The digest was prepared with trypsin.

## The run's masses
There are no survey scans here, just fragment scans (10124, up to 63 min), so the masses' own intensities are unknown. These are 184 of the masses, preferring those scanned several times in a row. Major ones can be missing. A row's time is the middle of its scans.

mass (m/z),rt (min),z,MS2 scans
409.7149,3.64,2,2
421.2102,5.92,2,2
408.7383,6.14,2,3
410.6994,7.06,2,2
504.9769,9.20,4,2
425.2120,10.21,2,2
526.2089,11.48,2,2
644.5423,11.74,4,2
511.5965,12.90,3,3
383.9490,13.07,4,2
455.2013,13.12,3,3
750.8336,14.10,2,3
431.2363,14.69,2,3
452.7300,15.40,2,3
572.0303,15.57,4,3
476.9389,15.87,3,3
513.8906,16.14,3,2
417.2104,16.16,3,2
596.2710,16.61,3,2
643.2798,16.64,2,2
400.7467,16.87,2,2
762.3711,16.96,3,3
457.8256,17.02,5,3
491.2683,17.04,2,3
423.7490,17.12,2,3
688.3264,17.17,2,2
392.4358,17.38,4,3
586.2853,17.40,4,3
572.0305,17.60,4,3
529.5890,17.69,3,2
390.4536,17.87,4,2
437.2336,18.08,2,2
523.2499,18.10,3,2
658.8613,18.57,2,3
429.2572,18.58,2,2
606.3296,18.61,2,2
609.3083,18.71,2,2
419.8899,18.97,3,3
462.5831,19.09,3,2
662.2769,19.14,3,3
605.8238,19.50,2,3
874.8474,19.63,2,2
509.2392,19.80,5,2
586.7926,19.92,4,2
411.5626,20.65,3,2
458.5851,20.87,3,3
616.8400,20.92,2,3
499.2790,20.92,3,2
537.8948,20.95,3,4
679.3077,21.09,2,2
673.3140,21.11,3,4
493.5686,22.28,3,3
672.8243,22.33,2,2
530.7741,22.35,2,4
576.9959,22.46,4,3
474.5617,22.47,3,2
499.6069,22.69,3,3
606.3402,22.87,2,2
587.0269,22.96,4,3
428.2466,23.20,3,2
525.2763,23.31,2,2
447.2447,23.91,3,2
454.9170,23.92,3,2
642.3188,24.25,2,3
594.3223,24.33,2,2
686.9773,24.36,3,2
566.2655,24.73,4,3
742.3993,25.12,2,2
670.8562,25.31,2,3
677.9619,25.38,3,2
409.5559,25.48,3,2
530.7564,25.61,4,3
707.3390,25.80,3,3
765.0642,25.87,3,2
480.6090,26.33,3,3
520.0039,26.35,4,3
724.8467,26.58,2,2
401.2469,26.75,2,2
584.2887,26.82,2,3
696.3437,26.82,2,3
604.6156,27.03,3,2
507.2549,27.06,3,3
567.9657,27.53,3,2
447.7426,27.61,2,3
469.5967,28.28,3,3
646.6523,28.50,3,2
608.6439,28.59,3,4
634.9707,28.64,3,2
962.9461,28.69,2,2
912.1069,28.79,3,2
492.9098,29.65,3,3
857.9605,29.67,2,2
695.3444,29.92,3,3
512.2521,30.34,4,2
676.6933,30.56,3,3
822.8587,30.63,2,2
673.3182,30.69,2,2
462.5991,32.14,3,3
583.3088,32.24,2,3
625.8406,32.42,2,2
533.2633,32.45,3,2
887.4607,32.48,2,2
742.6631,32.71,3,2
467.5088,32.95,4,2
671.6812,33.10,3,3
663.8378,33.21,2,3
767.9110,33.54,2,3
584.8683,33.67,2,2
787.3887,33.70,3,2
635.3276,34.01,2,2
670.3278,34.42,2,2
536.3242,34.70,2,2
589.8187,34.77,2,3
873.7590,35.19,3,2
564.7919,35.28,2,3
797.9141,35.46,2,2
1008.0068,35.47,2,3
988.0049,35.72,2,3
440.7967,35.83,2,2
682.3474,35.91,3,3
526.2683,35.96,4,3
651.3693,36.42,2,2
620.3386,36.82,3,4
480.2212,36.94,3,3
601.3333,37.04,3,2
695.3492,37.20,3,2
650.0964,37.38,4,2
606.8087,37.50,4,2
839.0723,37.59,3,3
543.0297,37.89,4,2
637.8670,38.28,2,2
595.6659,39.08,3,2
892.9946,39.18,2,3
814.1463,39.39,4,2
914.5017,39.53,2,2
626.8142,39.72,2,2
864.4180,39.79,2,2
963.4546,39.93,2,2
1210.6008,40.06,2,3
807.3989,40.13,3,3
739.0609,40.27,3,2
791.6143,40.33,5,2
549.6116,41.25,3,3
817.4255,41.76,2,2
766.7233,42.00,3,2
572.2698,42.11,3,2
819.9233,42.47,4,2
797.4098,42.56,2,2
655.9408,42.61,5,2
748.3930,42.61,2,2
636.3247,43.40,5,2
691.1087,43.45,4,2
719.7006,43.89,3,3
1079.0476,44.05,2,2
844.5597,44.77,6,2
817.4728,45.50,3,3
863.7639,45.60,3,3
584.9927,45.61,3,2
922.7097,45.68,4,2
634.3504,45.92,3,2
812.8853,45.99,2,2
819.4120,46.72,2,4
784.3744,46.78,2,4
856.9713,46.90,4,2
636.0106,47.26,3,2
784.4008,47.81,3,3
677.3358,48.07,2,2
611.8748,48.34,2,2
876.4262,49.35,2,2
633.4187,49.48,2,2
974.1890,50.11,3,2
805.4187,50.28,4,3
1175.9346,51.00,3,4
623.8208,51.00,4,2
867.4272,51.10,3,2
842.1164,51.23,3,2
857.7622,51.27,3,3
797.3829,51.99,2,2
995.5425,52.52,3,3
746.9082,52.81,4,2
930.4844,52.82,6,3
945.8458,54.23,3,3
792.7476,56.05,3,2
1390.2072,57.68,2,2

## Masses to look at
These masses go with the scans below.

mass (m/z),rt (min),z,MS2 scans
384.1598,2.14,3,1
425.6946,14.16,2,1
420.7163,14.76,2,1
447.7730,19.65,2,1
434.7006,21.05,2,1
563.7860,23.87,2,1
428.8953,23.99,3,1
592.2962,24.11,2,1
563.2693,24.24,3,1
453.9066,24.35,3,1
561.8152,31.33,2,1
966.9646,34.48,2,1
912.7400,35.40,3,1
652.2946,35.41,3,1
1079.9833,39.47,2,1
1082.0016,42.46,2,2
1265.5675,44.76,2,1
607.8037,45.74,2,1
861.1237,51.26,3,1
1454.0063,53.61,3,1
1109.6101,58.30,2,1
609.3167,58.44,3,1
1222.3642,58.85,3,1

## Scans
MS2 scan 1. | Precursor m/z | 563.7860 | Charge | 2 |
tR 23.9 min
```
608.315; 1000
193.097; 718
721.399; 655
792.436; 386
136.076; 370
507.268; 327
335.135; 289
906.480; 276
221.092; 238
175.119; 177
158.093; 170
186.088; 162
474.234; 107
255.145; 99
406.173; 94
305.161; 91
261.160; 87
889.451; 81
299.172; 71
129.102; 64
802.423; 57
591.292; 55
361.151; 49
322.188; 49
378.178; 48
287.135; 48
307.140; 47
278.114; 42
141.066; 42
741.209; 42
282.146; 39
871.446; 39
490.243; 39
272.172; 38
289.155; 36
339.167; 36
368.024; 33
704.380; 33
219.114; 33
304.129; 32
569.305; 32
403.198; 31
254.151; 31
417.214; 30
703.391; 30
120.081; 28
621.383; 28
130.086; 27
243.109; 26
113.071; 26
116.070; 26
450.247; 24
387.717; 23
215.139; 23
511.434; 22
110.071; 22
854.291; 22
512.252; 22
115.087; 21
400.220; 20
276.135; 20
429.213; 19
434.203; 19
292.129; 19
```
Leading candidate: GYNALTGQFR, 99%
Matched peaks:
175.119 → y1
322.188 → y2
450.247 → y3
507.268 → y4
608.315 → y5
721.399 → y6
792.436 → y7
906.480 → y8
221.092 → b2
335.135 → b3
406.173 → b4
158.093 → y1-NH3
305.161 → y2-NH3
490.243 → y4-NH3
591.292 → y5-NH3
703.391 → y6-H2O
387.717 → y7-H2O++
889.451 → y8-NH3
193.097 → a2
307.140 → a3
378.178 → a4
186.088 → internal-NA
215.139 → internal-LT
276.135 → internal-QF
278.114 → internal-YN
287.135 → internal-TGQ
299.172 → internal-NAL
400.220 → internal-NALT
434.203 → internal-TGQF
120.081 → imm(F)
136.076 → imm(Y)

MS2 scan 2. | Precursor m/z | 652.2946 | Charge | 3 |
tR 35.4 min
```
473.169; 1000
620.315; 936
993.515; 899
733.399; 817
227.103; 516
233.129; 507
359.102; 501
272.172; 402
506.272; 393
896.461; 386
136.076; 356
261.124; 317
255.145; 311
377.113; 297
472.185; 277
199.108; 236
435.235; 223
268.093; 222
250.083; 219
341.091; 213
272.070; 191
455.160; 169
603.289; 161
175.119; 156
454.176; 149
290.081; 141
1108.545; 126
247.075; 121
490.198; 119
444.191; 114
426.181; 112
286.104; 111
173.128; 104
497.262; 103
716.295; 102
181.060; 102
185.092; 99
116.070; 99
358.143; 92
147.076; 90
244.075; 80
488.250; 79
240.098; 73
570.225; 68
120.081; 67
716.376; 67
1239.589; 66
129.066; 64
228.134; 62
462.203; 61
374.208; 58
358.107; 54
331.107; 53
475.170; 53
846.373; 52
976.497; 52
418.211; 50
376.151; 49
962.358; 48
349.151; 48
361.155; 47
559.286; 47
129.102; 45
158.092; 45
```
Leading candidate: EC(cam)SIPEMDPYLNAYPR, 99%
Matched peaks:
175.119 → y1
272.172 → y2
435.235 → y3
506.272 → y4
620.315 → y5
733.399 → y6
896.461 → y7
993.515 → y8
497.262 → y8++
1108.545 → y9
1239.589 → y10
290.081 → b2
377.113 → b3
490.198 → b4
716.295 → b6
962.358 → b8
158.092 → y1-NH3
255.145 → y2-NH3
418.211 → y3-NH3
603.289 → y5-NH3
716.376 → y6-NH3
976.497 → y8-NH3
272.070 → b2-H2O
359.102 → b3-H2O
472.185 → b4-H2O
462.203 → a4
199.108 → internal-PE-CO
227.103 → internal-PE
228.134 → internal-LN
233.129 → internal-PY-CO
247.075 → internal-MD
261.124 → internal-PY
349.151 → internal-NAY
358.143 → internal-PEM
361.155 → internal-C(cam)SI
374.208 → internal-PYL
376.151 → internal-DPY
473.169 → internal-PEMD
488.250 → internal-PYLN
559.286 → internal-PYLNA
570.225 → internal-PEMDP
136.076 → imm(Y)

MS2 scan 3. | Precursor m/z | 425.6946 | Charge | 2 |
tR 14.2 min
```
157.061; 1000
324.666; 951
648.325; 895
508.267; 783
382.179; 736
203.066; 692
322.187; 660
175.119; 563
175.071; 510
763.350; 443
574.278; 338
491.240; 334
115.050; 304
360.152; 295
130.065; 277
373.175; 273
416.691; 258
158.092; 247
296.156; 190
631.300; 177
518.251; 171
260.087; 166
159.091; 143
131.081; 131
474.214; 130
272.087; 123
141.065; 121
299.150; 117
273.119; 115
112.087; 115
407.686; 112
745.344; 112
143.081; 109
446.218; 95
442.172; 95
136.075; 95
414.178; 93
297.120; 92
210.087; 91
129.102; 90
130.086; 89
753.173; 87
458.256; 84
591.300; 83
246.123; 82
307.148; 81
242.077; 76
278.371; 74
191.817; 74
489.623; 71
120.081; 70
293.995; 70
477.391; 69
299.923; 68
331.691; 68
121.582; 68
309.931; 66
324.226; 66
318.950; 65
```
Leading candidate: SDGT(-h2o)WFR, 90%
Matched peaks:
175.119 → y1
322.187 → y2
508.267 → y3
591.300 → y4
296.156 → y4++
648.325 → y5
324.666 → y5++
763.350 → y6
382.179 → y6++
203.066 → b2
260.087 → b3
158.092 → y1-NH3
491.240 → y3-NH3
574.278 → y4-NH3
631.300 → y5-NH3
745.344 → y6-H2O
373.175 → y6-H2O++
242.077 → b3-H2O
175.071 → a2
416.691 → p-H2O++
141.065 → internal-GT(-h2o)
442.172 → internal-DGT(-h2o)W
474.214 → internal-GT(-h2o)WF
112.087 → imm(R-NH3)
120.081 → imm(F)
159.091 → imm(W)

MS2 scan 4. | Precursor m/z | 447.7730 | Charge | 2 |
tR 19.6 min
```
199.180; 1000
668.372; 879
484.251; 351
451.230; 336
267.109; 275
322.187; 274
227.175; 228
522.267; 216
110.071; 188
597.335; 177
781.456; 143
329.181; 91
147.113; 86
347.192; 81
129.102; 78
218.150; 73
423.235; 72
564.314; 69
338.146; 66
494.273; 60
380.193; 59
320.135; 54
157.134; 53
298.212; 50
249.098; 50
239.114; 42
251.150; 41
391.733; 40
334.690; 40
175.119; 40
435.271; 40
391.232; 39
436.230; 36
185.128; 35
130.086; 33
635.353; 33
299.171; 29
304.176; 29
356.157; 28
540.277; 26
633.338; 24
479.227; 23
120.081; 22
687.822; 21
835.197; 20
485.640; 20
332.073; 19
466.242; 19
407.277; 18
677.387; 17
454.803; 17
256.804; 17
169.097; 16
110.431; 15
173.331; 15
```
Leading candidate: LIALHEAK, 99%
Matched peaks:
147.113 → y1
218.150 → y2
347.192 → y3
484.251 → y4
597.335 → y5
299.171 → y5++
668.372 → y6
334.690 → y6++
781.456 → y7
391.232 → y7++
227.175 → b2
298.212 → b3
129.102 → y1-H2O
130.086 → y1-NH3
329.181 → y3-H2O
466.242 → y4-H2O
199.180 → a2
157.134 → internal-IA-CO
185.128 → internal-IA
239.114 → internal-HE-CO
249.098 → internal-HE-H2O
251.150 → internal-LH
267.109 → internal-HE
320.135 → internal-HEA-H2O
322.187 → internal-ALH
338.146 → internal-HEA
380.193 → internal-LHE
435.271 → internal-IALH
451.230 → internal-ALHE
110.071 → imm(H)

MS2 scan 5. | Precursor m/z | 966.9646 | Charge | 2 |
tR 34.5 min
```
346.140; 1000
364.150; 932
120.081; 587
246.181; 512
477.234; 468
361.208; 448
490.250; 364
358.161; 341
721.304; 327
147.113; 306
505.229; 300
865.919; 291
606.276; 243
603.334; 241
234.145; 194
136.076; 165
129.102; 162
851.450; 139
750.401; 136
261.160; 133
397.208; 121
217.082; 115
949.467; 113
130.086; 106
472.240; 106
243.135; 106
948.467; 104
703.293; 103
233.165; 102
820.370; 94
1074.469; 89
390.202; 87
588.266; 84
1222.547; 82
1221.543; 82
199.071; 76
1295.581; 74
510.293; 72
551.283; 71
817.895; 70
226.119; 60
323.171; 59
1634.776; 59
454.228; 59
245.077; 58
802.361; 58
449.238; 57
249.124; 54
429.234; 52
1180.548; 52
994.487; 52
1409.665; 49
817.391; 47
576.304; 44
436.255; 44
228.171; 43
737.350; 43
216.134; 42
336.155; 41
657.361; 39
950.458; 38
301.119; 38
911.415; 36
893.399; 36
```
Leading candidate: TTPPQLDADSSYFLYSK, 99%
Matched peaks:
147.113 → y1
234.145 → y2
510.293 → y4
657.361 → y5
994.487 → y8
1180.548 → y10
1295.581 → y11
817.391 → y14++
865.919 → y15++
397.208 → b4
129.102 → y1-H2O
130.086 → y1-NH3
216.134 → y2-H2O
323.171 → internal-PPQ
436.255 → internal-PPQL
454.228 → internal-PQLD
551.283 → internal-PPQLD
120.081 → imm(F)
136.076 → imm(Y)
817.895 → y14++ isotope

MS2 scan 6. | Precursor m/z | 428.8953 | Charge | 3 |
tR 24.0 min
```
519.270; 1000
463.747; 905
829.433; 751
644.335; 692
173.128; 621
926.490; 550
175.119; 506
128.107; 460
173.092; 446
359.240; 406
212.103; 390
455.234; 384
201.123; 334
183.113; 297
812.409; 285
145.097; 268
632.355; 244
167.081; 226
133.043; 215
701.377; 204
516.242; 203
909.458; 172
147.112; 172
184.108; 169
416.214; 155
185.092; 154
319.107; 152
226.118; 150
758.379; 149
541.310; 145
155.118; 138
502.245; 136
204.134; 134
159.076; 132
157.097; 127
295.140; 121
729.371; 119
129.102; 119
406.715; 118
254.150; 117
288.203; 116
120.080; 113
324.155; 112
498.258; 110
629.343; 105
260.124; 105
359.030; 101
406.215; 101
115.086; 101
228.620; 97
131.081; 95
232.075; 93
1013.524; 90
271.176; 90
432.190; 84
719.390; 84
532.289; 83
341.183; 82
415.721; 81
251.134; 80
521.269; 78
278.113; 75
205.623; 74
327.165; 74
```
Leading candidate: VTASPQS(-h2o)LC(cam)ALR, 90%
Matched peaks:
175.119 → y1
288.203 → y2
359.240 → y3
519.270 → y4
632.355 → y5
701.377 → y6
829.433 → y7
926.490 → y8
463.747 → y8++
1013.524 → y9
201.123 → b2
271.176 → y2-NH3
502.245 → y4-NH3
812.409 → y7-NH3
406.215 → y7-H2O++
909.458 → y8-NH3
455.234 → y8-NH3++
498.258 → y9-H2O++
183.113 → b2-H2O
254.150 → b3-H2O
341.183 → b4-H2O
173.128 → a2
131.081 → internal-AS-CO
145.097 → internal-TA-CO
157.097 → internal-SP-CO
159.076 → internal-AS
167.081 → internal-SP-H2O
173.092 → internal-TA
185.092 → internal-SP
226.118 → internal-PQ
232.075 → internal-C(cam)A
260.124 → internal-TAS
295.140 → internal-PQS(-h2o)
133.043 → imm(C(cam))

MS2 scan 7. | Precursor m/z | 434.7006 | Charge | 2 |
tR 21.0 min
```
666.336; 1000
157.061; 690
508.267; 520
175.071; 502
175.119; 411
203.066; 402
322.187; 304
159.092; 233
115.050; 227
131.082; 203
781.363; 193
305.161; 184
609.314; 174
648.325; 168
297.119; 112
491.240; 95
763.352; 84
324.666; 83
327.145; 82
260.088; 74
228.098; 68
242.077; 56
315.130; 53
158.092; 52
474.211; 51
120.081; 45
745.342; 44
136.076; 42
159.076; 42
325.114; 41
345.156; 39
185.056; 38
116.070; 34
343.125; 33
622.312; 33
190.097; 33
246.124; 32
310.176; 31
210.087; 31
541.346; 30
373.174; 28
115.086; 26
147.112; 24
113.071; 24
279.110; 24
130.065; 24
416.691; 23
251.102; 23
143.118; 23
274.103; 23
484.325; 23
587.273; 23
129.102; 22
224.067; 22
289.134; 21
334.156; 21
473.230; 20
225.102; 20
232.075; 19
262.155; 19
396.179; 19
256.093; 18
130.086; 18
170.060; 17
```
Compared with scan 3, the neutral mass is about 18.01 Da heavier. Recurring here: scan 3's b2, b3, y1, y2 and y3. Moved by the same mass, divided by the ion's charge: scan 3's y4 to 609.314, y4++ to 305.161, y5 to 666.336, y6 to 781.363.
Leading candidate: SDGTWFR, 99%
Matched peaks:
175.119 → y1
322.187 → y2
508.267 → y3
609.314 → y4
305.161 → y4++
666.336 → y5
781.363 → y6
203.066 → b2
260.088 → b3
158.092 → y1-NH3
491.240 → y3-NH3
648.325 → y5-H2O
324.666 → y5-H2O++
763.352 → y6-H2O
185.056 → b2-H2O
242.077 → b3-H2O
343.125 → b4-H2O
175.071 → a2
131.082 → internal-GT-CO
159.076 → internal-GT
256.093 → internal-DGT-H2O
274.103 → internal-DGT
327.145 → internal-GTW-H2O
334.156 → internal-WF
345.156 → internal-GTW
120.081 → imm(F)
159.092 → imm(W)

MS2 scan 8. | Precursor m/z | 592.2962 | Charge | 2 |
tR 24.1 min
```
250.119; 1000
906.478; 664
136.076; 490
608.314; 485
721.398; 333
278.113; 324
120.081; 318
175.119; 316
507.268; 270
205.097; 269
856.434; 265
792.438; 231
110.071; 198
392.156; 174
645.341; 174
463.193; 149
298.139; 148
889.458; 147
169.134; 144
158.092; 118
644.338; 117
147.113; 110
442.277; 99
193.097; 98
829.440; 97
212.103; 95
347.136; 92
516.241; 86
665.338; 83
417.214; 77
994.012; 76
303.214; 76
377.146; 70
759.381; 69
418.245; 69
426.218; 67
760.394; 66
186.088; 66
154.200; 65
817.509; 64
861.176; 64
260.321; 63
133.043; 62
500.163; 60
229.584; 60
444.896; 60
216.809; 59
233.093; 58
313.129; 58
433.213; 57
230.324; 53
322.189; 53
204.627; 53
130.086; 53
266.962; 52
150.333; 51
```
Compared with scan 1, the neutral mass is about 57.02 Da heavier. Shared peaks include that scan's y1, y2, y4, y5, y6, y7 and y8. Moved by the same mass: scan 1's b2 to 278.113, b3 to 392.156, b4 to 463.193.
Leading candidate: (cam)-GYNALTGQFR, 70%
Matched peaks:
175.119 → y1
322.189 → y2
507.268 → y4
608.314 → y5
721.398 → y6
792.438 → y7
906.478 → y8
278.113 → b2
392.156 → b3
463.193 → b4
158.092 → y1-NH3
889.458 → y8-NH3
250.119 → a2
186.088 → internal-NA
120.081 → imm(F)
136.076 → imm(Y)

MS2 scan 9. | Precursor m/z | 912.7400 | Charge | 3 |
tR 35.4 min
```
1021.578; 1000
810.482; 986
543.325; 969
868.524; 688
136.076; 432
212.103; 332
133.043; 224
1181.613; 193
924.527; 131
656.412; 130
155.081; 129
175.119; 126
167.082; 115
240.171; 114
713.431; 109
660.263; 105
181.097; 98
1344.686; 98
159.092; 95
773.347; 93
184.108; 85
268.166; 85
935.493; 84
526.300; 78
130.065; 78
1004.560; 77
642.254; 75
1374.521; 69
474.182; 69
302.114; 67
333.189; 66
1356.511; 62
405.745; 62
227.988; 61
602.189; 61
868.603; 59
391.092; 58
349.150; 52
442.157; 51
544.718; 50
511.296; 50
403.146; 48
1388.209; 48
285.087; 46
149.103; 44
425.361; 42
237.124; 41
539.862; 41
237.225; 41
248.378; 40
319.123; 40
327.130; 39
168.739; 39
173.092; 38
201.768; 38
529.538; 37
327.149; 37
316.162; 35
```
Leading candidate: WDGETAIC(cam)DDGATYC(cam)PNPGIPLGTR, 99%
Matched peaks:
175.119 → y1
333.189 → y3
543.325 → y5
656.412 → y6
713.431 → y7
810.482 → y8
405.745 → y8++
924.527 → y9
1021.578 → y10
511.296 → y10++
1181.613 → y11
1344.686 → y12
302.114 → b2
660.263 → b6
773.347 → b7
316.162 → y3-NH3
526.300 → y5-NH3
1004.560 → y10-NH3
642.254 → b6-H2O
1374.521 → b13-H2O
155.081 → internal-PG
173.092 → internal-TA
184.108 → internal-PN-CO
212.103 → internal-PN
268.166 → internal-PGI
391.092 → internal-C(cam)DD
403.146 → internal-DGET
133.043 → imm(C(cam))
136.076 → imm(Y)
159.092 → imm(W)

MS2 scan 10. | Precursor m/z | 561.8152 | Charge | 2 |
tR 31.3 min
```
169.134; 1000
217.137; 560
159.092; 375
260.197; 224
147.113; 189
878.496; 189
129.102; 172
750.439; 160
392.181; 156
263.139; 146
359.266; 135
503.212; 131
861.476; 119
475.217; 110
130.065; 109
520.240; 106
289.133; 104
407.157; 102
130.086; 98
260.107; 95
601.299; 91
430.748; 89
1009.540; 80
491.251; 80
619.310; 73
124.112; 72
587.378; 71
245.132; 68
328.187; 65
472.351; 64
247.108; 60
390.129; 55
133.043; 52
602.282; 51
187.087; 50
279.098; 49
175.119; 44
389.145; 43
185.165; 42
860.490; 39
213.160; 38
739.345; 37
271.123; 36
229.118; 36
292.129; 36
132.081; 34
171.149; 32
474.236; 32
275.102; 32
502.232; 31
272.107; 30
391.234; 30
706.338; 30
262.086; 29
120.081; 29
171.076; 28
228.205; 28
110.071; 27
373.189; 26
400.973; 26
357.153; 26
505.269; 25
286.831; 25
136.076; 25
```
Leading candidate: LMQYDIVIK, 99%
Matched peaks:
147.113 → y1
260.197 → y2
359.266 → y3
472.351 → y4
587.378 → y5
750.439 → y6
878.496 → y7
1009.540 → y8
505.269 → y8++
245.132 → b2
373.189 → b3
129.102 → y1-H2O
130.086 → y1-NH3
860.490 → y7-H2O
861.476 → y7-NH3
430.748 → y7-H2O++
217.137 → a2
328.187 → internal-DIV
392.181 → internal-YDI
407.157 → internal-QYD
491.251 → internal-YDIV
520.240 → internal-QYDI
136.076 → imm(Y)

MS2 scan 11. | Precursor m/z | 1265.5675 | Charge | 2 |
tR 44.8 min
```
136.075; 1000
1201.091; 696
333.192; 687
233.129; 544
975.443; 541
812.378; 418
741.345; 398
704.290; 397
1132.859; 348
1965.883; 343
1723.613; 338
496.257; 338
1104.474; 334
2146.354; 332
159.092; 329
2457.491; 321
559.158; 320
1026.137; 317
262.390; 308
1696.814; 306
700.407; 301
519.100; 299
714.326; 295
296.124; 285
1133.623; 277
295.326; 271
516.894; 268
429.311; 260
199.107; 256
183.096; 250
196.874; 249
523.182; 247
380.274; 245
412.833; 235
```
Leading candidate: YPTDTGSNTYLNVEYAMNYWK, 90%
Matched peaks:
333.192 → y2
496.257 → y3
741.345 → y5
812.378 → y6
975.443 → y7
1104.474 → y8
704.290 → b7-H2O
233.129 → a2
199.107 → internal-PT
136.075 → imm(Y)
159.092 → imm(W)

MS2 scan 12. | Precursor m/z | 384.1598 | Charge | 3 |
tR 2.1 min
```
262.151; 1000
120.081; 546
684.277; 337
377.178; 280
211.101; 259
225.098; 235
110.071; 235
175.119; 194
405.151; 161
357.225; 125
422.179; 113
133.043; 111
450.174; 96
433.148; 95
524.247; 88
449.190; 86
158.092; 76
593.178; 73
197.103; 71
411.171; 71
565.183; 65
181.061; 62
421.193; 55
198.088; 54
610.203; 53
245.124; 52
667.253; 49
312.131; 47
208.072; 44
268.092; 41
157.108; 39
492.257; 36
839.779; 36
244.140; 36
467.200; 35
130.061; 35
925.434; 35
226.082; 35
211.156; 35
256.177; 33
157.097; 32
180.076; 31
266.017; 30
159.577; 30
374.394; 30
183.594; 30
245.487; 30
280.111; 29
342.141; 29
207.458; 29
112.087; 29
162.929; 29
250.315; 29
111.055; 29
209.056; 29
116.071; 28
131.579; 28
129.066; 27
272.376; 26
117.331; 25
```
Leading candidate: QNSHC(cam)FDSR, 99%
Matched peaks:
175.119 → y1
262.151 → y2
131.579 → y2++
377.178 → y3
524.247 → y4
684.277 → y5
411.171 → y6++
467.200 → b4
157.108 → y1-H2O
158.092 → y1-NH3
244.140 → y2-H2O
245.124 → y2-NH3
667.253 → y5-NH3
225.098 → b2-H2O
226.082 → b2-NH3
312.131 → b3-H2O
449.190 → b4-H2O
450.174 → b4-NH3
610.203 → b5-NH3
110.071 → imm(H)
112.087 → imm(R-NH3)
120.081 → imm(F)
133.043 → imm(C(cam))

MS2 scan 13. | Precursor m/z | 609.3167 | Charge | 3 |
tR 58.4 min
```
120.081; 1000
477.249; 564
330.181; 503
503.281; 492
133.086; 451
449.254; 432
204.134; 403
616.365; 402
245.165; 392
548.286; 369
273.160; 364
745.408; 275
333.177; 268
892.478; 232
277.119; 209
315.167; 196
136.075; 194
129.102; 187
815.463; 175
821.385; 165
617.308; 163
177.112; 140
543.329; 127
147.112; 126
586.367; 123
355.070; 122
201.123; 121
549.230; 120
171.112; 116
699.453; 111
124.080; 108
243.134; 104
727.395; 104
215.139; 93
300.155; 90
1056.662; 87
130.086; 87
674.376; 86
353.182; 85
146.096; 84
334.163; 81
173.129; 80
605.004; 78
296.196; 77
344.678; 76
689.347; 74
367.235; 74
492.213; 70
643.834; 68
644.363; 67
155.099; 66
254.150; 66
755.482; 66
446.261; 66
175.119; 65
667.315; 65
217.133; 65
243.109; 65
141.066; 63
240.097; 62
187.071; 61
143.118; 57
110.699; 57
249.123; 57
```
Leading candidate: (+26)-VFGFASADLFEIGLEGK, 90%
Matched peaks:
147.112 → y1
204.134 → y2
333.177 → y3
446.261 → y4
503.281 → y5
616.365 → y6
745.408 → y7
892.478 → y8
273.160 → b2
330.181 → b3
477.249 → b4
548.286 → b5
821.385 → b8
129.102 → y1-H2O
130.086 → y1-NH3
315.167 → y3-H2O
727.395 → y7-H2O
617.308 → b6-H2O
245.165 → a2
449.254 → a4
143.118 → internal-IG-CO
171.112 → internal-IG
187.071 → internal-AD
215.139 → internal-EI-CO
243.134 → internal-EI
249.123 → internal-FE-CO
277.119 → internal-FE
300.155 → internal-ADL
120.081 → imm(F)

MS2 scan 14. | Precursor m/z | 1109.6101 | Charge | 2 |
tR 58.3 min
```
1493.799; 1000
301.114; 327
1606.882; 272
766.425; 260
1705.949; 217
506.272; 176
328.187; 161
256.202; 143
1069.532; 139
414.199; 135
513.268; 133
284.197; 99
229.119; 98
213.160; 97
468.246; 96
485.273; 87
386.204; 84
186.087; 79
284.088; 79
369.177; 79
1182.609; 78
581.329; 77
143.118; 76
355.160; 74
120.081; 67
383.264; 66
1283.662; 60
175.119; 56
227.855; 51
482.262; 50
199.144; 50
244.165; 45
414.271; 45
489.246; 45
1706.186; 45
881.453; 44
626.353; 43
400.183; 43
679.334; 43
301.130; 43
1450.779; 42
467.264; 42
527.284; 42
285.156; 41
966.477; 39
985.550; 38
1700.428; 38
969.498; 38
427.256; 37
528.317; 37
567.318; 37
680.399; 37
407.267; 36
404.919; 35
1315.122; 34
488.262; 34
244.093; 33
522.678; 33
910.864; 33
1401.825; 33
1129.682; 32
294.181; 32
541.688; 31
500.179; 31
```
Leading candidate: GQDLVVLPLTITSDFIPSFR, 99%
Matched peaks:
175.119 → y1
506.272 → y4
766.425 → y6
881.453 → y7
1069.532 → y9
1182.609 → y10
1283.662 → y11
1493.799 → y13
1606.882 → y14
1705.949 → y15
186.087 → b2
301.114 → b3
414.199 → b4
513.268 → b5
488.262 → y4-H2O
489.246 → y4-NH3
284.088 → b3-NH3
386.204 → a4
485.273 → a5
199.144 → internal-VV
213.160 → internal-LV
229.119 → internal-DL
244.093 → internal-QD
328.187 → internal-DLV
427.256 → internal-DLVV
120.081 → imm(F)

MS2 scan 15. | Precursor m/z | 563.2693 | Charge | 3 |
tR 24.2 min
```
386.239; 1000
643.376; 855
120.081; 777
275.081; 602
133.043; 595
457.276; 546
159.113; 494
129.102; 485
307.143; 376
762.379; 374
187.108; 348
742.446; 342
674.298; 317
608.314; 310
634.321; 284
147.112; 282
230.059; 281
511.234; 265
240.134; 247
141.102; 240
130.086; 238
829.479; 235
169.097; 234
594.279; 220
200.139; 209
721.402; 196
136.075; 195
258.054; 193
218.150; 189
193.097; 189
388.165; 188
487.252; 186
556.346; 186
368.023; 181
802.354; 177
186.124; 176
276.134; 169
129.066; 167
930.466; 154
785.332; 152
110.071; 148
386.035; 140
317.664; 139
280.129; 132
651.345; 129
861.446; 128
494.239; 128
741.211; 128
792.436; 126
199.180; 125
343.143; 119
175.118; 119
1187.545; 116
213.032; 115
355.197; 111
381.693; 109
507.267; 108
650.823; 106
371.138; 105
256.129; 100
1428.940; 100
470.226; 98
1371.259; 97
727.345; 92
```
Leading candidate: C(cam)NLLAEK(cam)QYGFC(cam)K, 70%; or C(cam)NLLAE(cam)KQYGFC(cam)K, 5%
These differ only in where the modification sits.
Matched peaks under the best match:
147.112 → y1
307.143 → y2
511.234 → y4
674.298 → y5
802.354 → y6
494.239 → y7++
1187.545 → y9
594.279 → y9++
650.823 → y10++
275.081 → b2
388.165 → b3
129.102 → y1-H2O
130.086 → y1-NH3
785.332 → y6-NH3
258.054 → b2-NH3
371.138 → b3-NH3
133.043 → a1
120.081 → imm(F)
136.075 → imm(Y)

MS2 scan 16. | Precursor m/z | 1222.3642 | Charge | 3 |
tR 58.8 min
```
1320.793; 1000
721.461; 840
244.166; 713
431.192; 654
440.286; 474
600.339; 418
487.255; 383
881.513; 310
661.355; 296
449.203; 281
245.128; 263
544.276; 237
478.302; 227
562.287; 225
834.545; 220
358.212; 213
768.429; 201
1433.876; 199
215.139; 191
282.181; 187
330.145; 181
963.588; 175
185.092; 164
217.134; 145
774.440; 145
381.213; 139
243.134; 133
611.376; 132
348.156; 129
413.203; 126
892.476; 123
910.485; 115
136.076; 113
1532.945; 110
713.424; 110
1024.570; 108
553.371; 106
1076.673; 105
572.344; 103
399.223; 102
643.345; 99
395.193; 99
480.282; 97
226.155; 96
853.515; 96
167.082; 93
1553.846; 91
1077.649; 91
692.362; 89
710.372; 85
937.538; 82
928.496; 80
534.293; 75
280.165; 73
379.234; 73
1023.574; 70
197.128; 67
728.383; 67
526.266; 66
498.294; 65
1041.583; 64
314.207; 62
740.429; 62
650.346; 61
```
Leading candidate: EISTPSITVLGSSISVPSYTLVLPFLELPALPVPK, 90%
Matched peaks:
244.166 → y2
440.286 → y4
553.371 → y5
721.461 → y7
834.545 → y8
963.588 → y9
1076.673 → y10
1320.793 → y12
1433.876 → y13
1532.945 → y14
243.134 → b2
728.383 → b7
928.496 → b9
1041.583 → b10
226.155 → y2-H2O
413.203 → b4-H2O
710.372 → b7-H2O
910.485 → b9-H2O
1023.574 → b10-H2O
1553.846 → b16-H2O
215.139 → a2
167.082 → internal-PS-H2O
185.092 → internal-PS
197.128 → internal-VP
217.134 → internal-PF-CO
245.128 → internal-PF
282.181 → internal-LPA
314.207 → internal-ITV
330.145 → internal-PSY-H2O
348.156 → internal-PSY
358.212 → internal-LPF
379.234 → internal-PALP
399.223 → internal-ISTP
449.203 → internal-PSYT
478.302 → internal-PALPV
487.255 → internal-PFLE
498.294 → internal-PSITV
562.287 → internal-PSYTL
600.339 → internal-PFLEL
611.376 → internal-PSITVL
661.355 → internal-PSYTLV
136.076 → imm(Y)

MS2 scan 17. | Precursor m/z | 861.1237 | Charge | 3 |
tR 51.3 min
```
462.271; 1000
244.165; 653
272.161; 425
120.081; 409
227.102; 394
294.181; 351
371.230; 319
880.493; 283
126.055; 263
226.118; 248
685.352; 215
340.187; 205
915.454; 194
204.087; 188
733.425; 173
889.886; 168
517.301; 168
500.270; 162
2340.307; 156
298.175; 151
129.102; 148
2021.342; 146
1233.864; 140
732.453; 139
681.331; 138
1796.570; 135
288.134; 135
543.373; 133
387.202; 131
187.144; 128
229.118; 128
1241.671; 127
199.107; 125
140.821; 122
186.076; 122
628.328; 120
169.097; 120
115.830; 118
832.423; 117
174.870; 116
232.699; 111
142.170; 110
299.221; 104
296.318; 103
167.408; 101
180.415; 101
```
Leading candidate: (cam)-TLVEQGFTVPEIQTTFGTIPAFK, 40%
Matched peaks:
294.181 → y2
462.271 → y4
733.425 → y7
880.493 → y8
272.161 → b2
371.230 → b3
500.270 → b4
628.328 → b5
685.352 → b6
832.423 → b7
129.102 → y1-H2O
915.454 → b8-H2O
244.165 → a2
169.097 → internal-PA
199.107 → internal-PE-CO
227.102 → internal-PE
229.118 → internal-VE
298.175 → internal-TVP
340.187 → internal-PEI
120.081 → imm(F)

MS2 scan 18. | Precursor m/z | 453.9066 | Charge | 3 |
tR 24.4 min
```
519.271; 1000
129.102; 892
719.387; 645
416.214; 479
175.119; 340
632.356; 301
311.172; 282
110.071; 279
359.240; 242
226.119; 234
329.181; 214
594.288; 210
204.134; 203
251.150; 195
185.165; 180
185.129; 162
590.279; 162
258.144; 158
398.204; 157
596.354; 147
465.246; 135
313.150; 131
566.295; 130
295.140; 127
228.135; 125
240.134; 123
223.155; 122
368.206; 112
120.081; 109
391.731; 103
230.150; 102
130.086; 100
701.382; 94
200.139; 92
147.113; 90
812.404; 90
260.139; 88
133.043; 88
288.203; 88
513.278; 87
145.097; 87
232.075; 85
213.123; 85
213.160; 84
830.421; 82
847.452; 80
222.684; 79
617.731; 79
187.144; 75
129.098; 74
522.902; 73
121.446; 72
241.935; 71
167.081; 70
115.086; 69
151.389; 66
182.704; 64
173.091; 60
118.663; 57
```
Relative to scan 6, this peptide measures about 75.03 Da heavier. The peaks in common include scan 6's y1, y2, y3, y4 and y5.
Leading candidate: (cam)-VTASPQSLC(cam)ALR, 75%
Matched peaks:
175.119 → y1
288.203 → y2
359.240 → y3
519.271 → y4
260.139 → y4++
632.356 → y5
719.387 → y6
847.452 → y7
258.144 → b2
329.181 → b3
416.214 → b4
701.382 → y6-H2O
830.421 → y7-NH3
240.134 → b2-H2O
311.172 → b3-H2O
398.204 → b4-H2O
129.102 → a1
230.150 → a2
145.097 → internal-TA-CO
173.091 → internal-TA
185.129 → internal-AL
226.119 → internal-PQ
232.075 → internal-C(cam)A
295.140 → internal-SPQ-H2O
313.150 → internal-SPQ
133.043 → imm(C(cam))

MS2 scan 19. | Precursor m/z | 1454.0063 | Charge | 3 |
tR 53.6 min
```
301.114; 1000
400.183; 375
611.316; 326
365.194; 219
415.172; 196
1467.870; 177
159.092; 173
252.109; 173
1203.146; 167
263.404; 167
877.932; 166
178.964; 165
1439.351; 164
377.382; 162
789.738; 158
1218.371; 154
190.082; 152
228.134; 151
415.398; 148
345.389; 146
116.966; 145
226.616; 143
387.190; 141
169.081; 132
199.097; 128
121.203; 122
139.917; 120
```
Leading candidate: GDQVWLQVYEGENHN(deam)GVYADNVNDSTFTGFLLYHNIVE isolated at M+2, 35%; or GDQVWLQVYEGENHNGVYADN(deam)VNDSTFTGFLLYHNIVE isolated at M+2, 5%; or GDQVWLQVYEGEN(deam)HNGVYADNVNDSTFTGFLLYHNIVE isolated at M+2, 5%; or GDQVWLQVYEGENHNGVYADNVN(deam)DSTFTGFLLYHNIVE isolated at M+2, 5%
Matched peaks under the best match:
611.316 → y5
301.114 → b3
400.183 → b4
365.194 → internal-HNI
415.172 → internal-YHN
159.092 → imm(W)

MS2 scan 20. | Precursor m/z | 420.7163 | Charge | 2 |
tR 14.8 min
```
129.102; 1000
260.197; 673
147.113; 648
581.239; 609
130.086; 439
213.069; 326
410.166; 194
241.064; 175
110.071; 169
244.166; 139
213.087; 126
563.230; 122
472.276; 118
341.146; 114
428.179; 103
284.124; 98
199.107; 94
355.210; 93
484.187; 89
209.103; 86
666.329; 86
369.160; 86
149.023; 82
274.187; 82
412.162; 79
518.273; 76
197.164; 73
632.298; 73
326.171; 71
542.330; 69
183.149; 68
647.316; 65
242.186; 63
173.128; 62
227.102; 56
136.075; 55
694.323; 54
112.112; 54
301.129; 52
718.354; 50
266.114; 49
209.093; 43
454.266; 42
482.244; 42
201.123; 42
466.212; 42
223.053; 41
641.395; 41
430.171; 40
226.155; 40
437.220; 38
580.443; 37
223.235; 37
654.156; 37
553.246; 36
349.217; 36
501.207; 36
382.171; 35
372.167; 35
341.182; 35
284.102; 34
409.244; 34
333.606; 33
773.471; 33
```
Leading candidate: C(pyrocam)PKPDLK, 90%
Matched peaks:
147.113 → y1
260.197 → y2
472.276 → y4
349.217 → y6++
241.064 → b2
369.160 → b3
466.212 → b4
581.239 → b5
694.323 → b6
129.102 → y1-H2O
130.086 → y1-NH3
242.186 → y2-H2O
454.266 → y4-H2O
223.053 → b2-H2O
563.230 → b5-H2O
213.069 → a2
553.246 → a5
666.329 → a6
213.087 → internal-PD
226.155 → internal-PK
326.171 → internal-PDL
341.182 → internal-KPD

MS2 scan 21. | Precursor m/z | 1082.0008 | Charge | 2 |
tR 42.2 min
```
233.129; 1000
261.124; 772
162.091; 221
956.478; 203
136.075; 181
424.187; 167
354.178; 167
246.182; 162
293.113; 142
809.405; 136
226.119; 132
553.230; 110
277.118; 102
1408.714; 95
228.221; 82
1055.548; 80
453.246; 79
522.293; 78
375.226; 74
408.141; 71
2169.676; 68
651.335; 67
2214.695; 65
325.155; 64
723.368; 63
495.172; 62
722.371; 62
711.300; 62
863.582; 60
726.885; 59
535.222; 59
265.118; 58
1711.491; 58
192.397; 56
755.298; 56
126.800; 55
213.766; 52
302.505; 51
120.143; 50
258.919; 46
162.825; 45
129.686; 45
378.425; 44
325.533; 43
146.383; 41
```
Leading candidate: (+26)-AYYEDSPQQVFSAEFEVK, 85%
Matched peaks:
246.182 → y2
375.226 → y3
522.293 → y4
651.335 → y5
722.371 → y6
809.405 → y7
956.478 → y8
1055.548 → y9
1408.714 → y12
261.124 → b2
424.187 → b3
553.230 → b4
535.222 → b4-H2O
233.129 → a2
226.119 → internal-PQ
265.118 → internal-YE-CO
277.118 → internal-EF
293.113 → internal-YE
354.178 → internal-PQQ
408.141 → internal-YED
453.246 → internal-PQQV
495.172 → internal-YEDS
136.075 → imm(Y)

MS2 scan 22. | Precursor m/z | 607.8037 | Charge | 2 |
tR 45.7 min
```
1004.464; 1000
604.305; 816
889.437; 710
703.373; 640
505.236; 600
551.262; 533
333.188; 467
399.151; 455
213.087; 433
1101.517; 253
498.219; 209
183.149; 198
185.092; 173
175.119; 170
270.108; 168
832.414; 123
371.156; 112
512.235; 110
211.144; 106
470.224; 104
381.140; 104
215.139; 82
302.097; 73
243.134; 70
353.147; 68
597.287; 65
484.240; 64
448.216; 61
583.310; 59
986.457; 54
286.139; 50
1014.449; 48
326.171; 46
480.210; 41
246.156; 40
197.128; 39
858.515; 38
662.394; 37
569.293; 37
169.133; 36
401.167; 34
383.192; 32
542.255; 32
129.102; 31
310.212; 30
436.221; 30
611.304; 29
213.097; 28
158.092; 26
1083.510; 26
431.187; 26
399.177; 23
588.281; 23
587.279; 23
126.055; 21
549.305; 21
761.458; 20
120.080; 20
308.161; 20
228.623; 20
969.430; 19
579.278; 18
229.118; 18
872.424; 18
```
Leading candidate: LPDGEVVGDSAR, 99%
Matched peaks:
175.119 → y1
246.156 → y2
333.188 → y3
448.216 → y4
505.236 → y5
604.305 → y6
703.373 → y7
832.414 → y8
889.437 → y9
1004.464 → y10
1101.517 → y11
551.262 → y11++
211.144 → b2
326.171 → b3
383.192 → b4
512.235 → b5
611.304 → b6
158.092 → y1-NH3
431.187 → y4-NH3
587.279 → y6-NH3
436.221 → y9-H2O++
986.457 → y10-H2O
1083.510 → y11-H2O
542.255 → y11-H2O++
308.161 → b3-H2O
183.149 → a2
484.240 → a5
583.310 → a6
185.092 → internal-PD-CO
213.087 → internal-PD
229.118 → internal-EV
270.108 → internal-PDG
286.139 → internal-GEV
302.097 → internal-DGE
399.151 → internal-PDGE
401.167 → internal-DGEV
498.219 → internal-PDGEV
597.287 → internal-PDGEVV

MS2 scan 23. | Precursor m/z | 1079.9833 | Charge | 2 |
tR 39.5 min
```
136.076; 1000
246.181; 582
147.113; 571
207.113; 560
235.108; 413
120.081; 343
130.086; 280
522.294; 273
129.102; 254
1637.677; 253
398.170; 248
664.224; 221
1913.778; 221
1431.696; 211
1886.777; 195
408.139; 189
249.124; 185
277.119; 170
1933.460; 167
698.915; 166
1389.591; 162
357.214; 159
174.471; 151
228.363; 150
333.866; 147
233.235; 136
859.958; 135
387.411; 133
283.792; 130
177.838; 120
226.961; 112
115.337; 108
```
Leading candidate: AYYEDSPQQVFSAEFEVK, carrying a sodium ion in place of a proton (+21.982 Da) at an undetermined site, 40%
Matched peaks:
147.113 → y1
246.181 → y2
522.294 → y4
235.108 → b2
398.170 → b3
664.224 → b5
1637.677 → b14
1913.778 → b16
129.102 → y1-H2O
130.086 → y1-NH3
357.214 → y3-H2O
207.113 → a2
249.124 → internal-EF-CO
277.119 → internal-EF
120.081 → imm(F)
136.076 → imm(Y)

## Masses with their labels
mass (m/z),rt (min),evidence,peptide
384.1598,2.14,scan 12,QNSHC(cam)FDSR
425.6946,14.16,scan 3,SDGT(-h2o)WFR
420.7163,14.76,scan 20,C(pyrocam)PKPDLK
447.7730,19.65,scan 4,LIALHEAK
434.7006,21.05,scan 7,SDGTWFR
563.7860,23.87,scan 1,GYNALTGQFR
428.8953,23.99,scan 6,VTASPQS(-h2o)LC(cam)ALR
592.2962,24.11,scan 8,(cam)-GYNALTGQFR (uncertain)
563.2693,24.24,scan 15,C(cam)NLLAEK(cam)QYGFC(cam)K (uncertain)
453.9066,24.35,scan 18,(cam)-VTASPQSLC(cam)ALR (uncertain)
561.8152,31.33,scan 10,LMQYDIVIK
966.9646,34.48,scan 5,TTPPQLDADSSYFLYSK
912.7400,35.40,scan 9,WDGETAIC(cam)DDGATYC(cam)PNPGIPLGTR
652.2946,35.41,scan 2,EC(cam)SIPEMDPYLNAYPR
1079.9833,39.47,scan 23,"AYYEDSPQQVFSAEFEVK, carrying a sodium ion in place of a proton (+21.982 Da) at an undetermined site (only a guess)"
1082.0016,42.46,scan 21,(+26)-AYYEDSPQQVFSAEFEVK
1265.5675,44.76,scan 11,YPTDTGSNTYLNVEYAMNYWK
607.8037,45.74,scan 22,LPDGEVVGDSAR
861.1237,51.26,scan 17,(cam)-TLVEQGFTVPEIQTTFGTIPAFK (only a guess)
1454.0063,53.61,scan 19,GDQVWLQVYEGENHN(deam)GVYADNVNDSTFTGFLLYHNIVE isolated at M+2 (only a guess)
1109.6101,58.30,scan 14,GQDLVVLPLTITSDFIPSFR
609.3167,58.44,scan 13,(+26)-VFGFASADLFEIGLEGK
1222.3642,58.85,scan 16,EISTPSITVLGSSISVPSYTLVLPFLELPALPVPK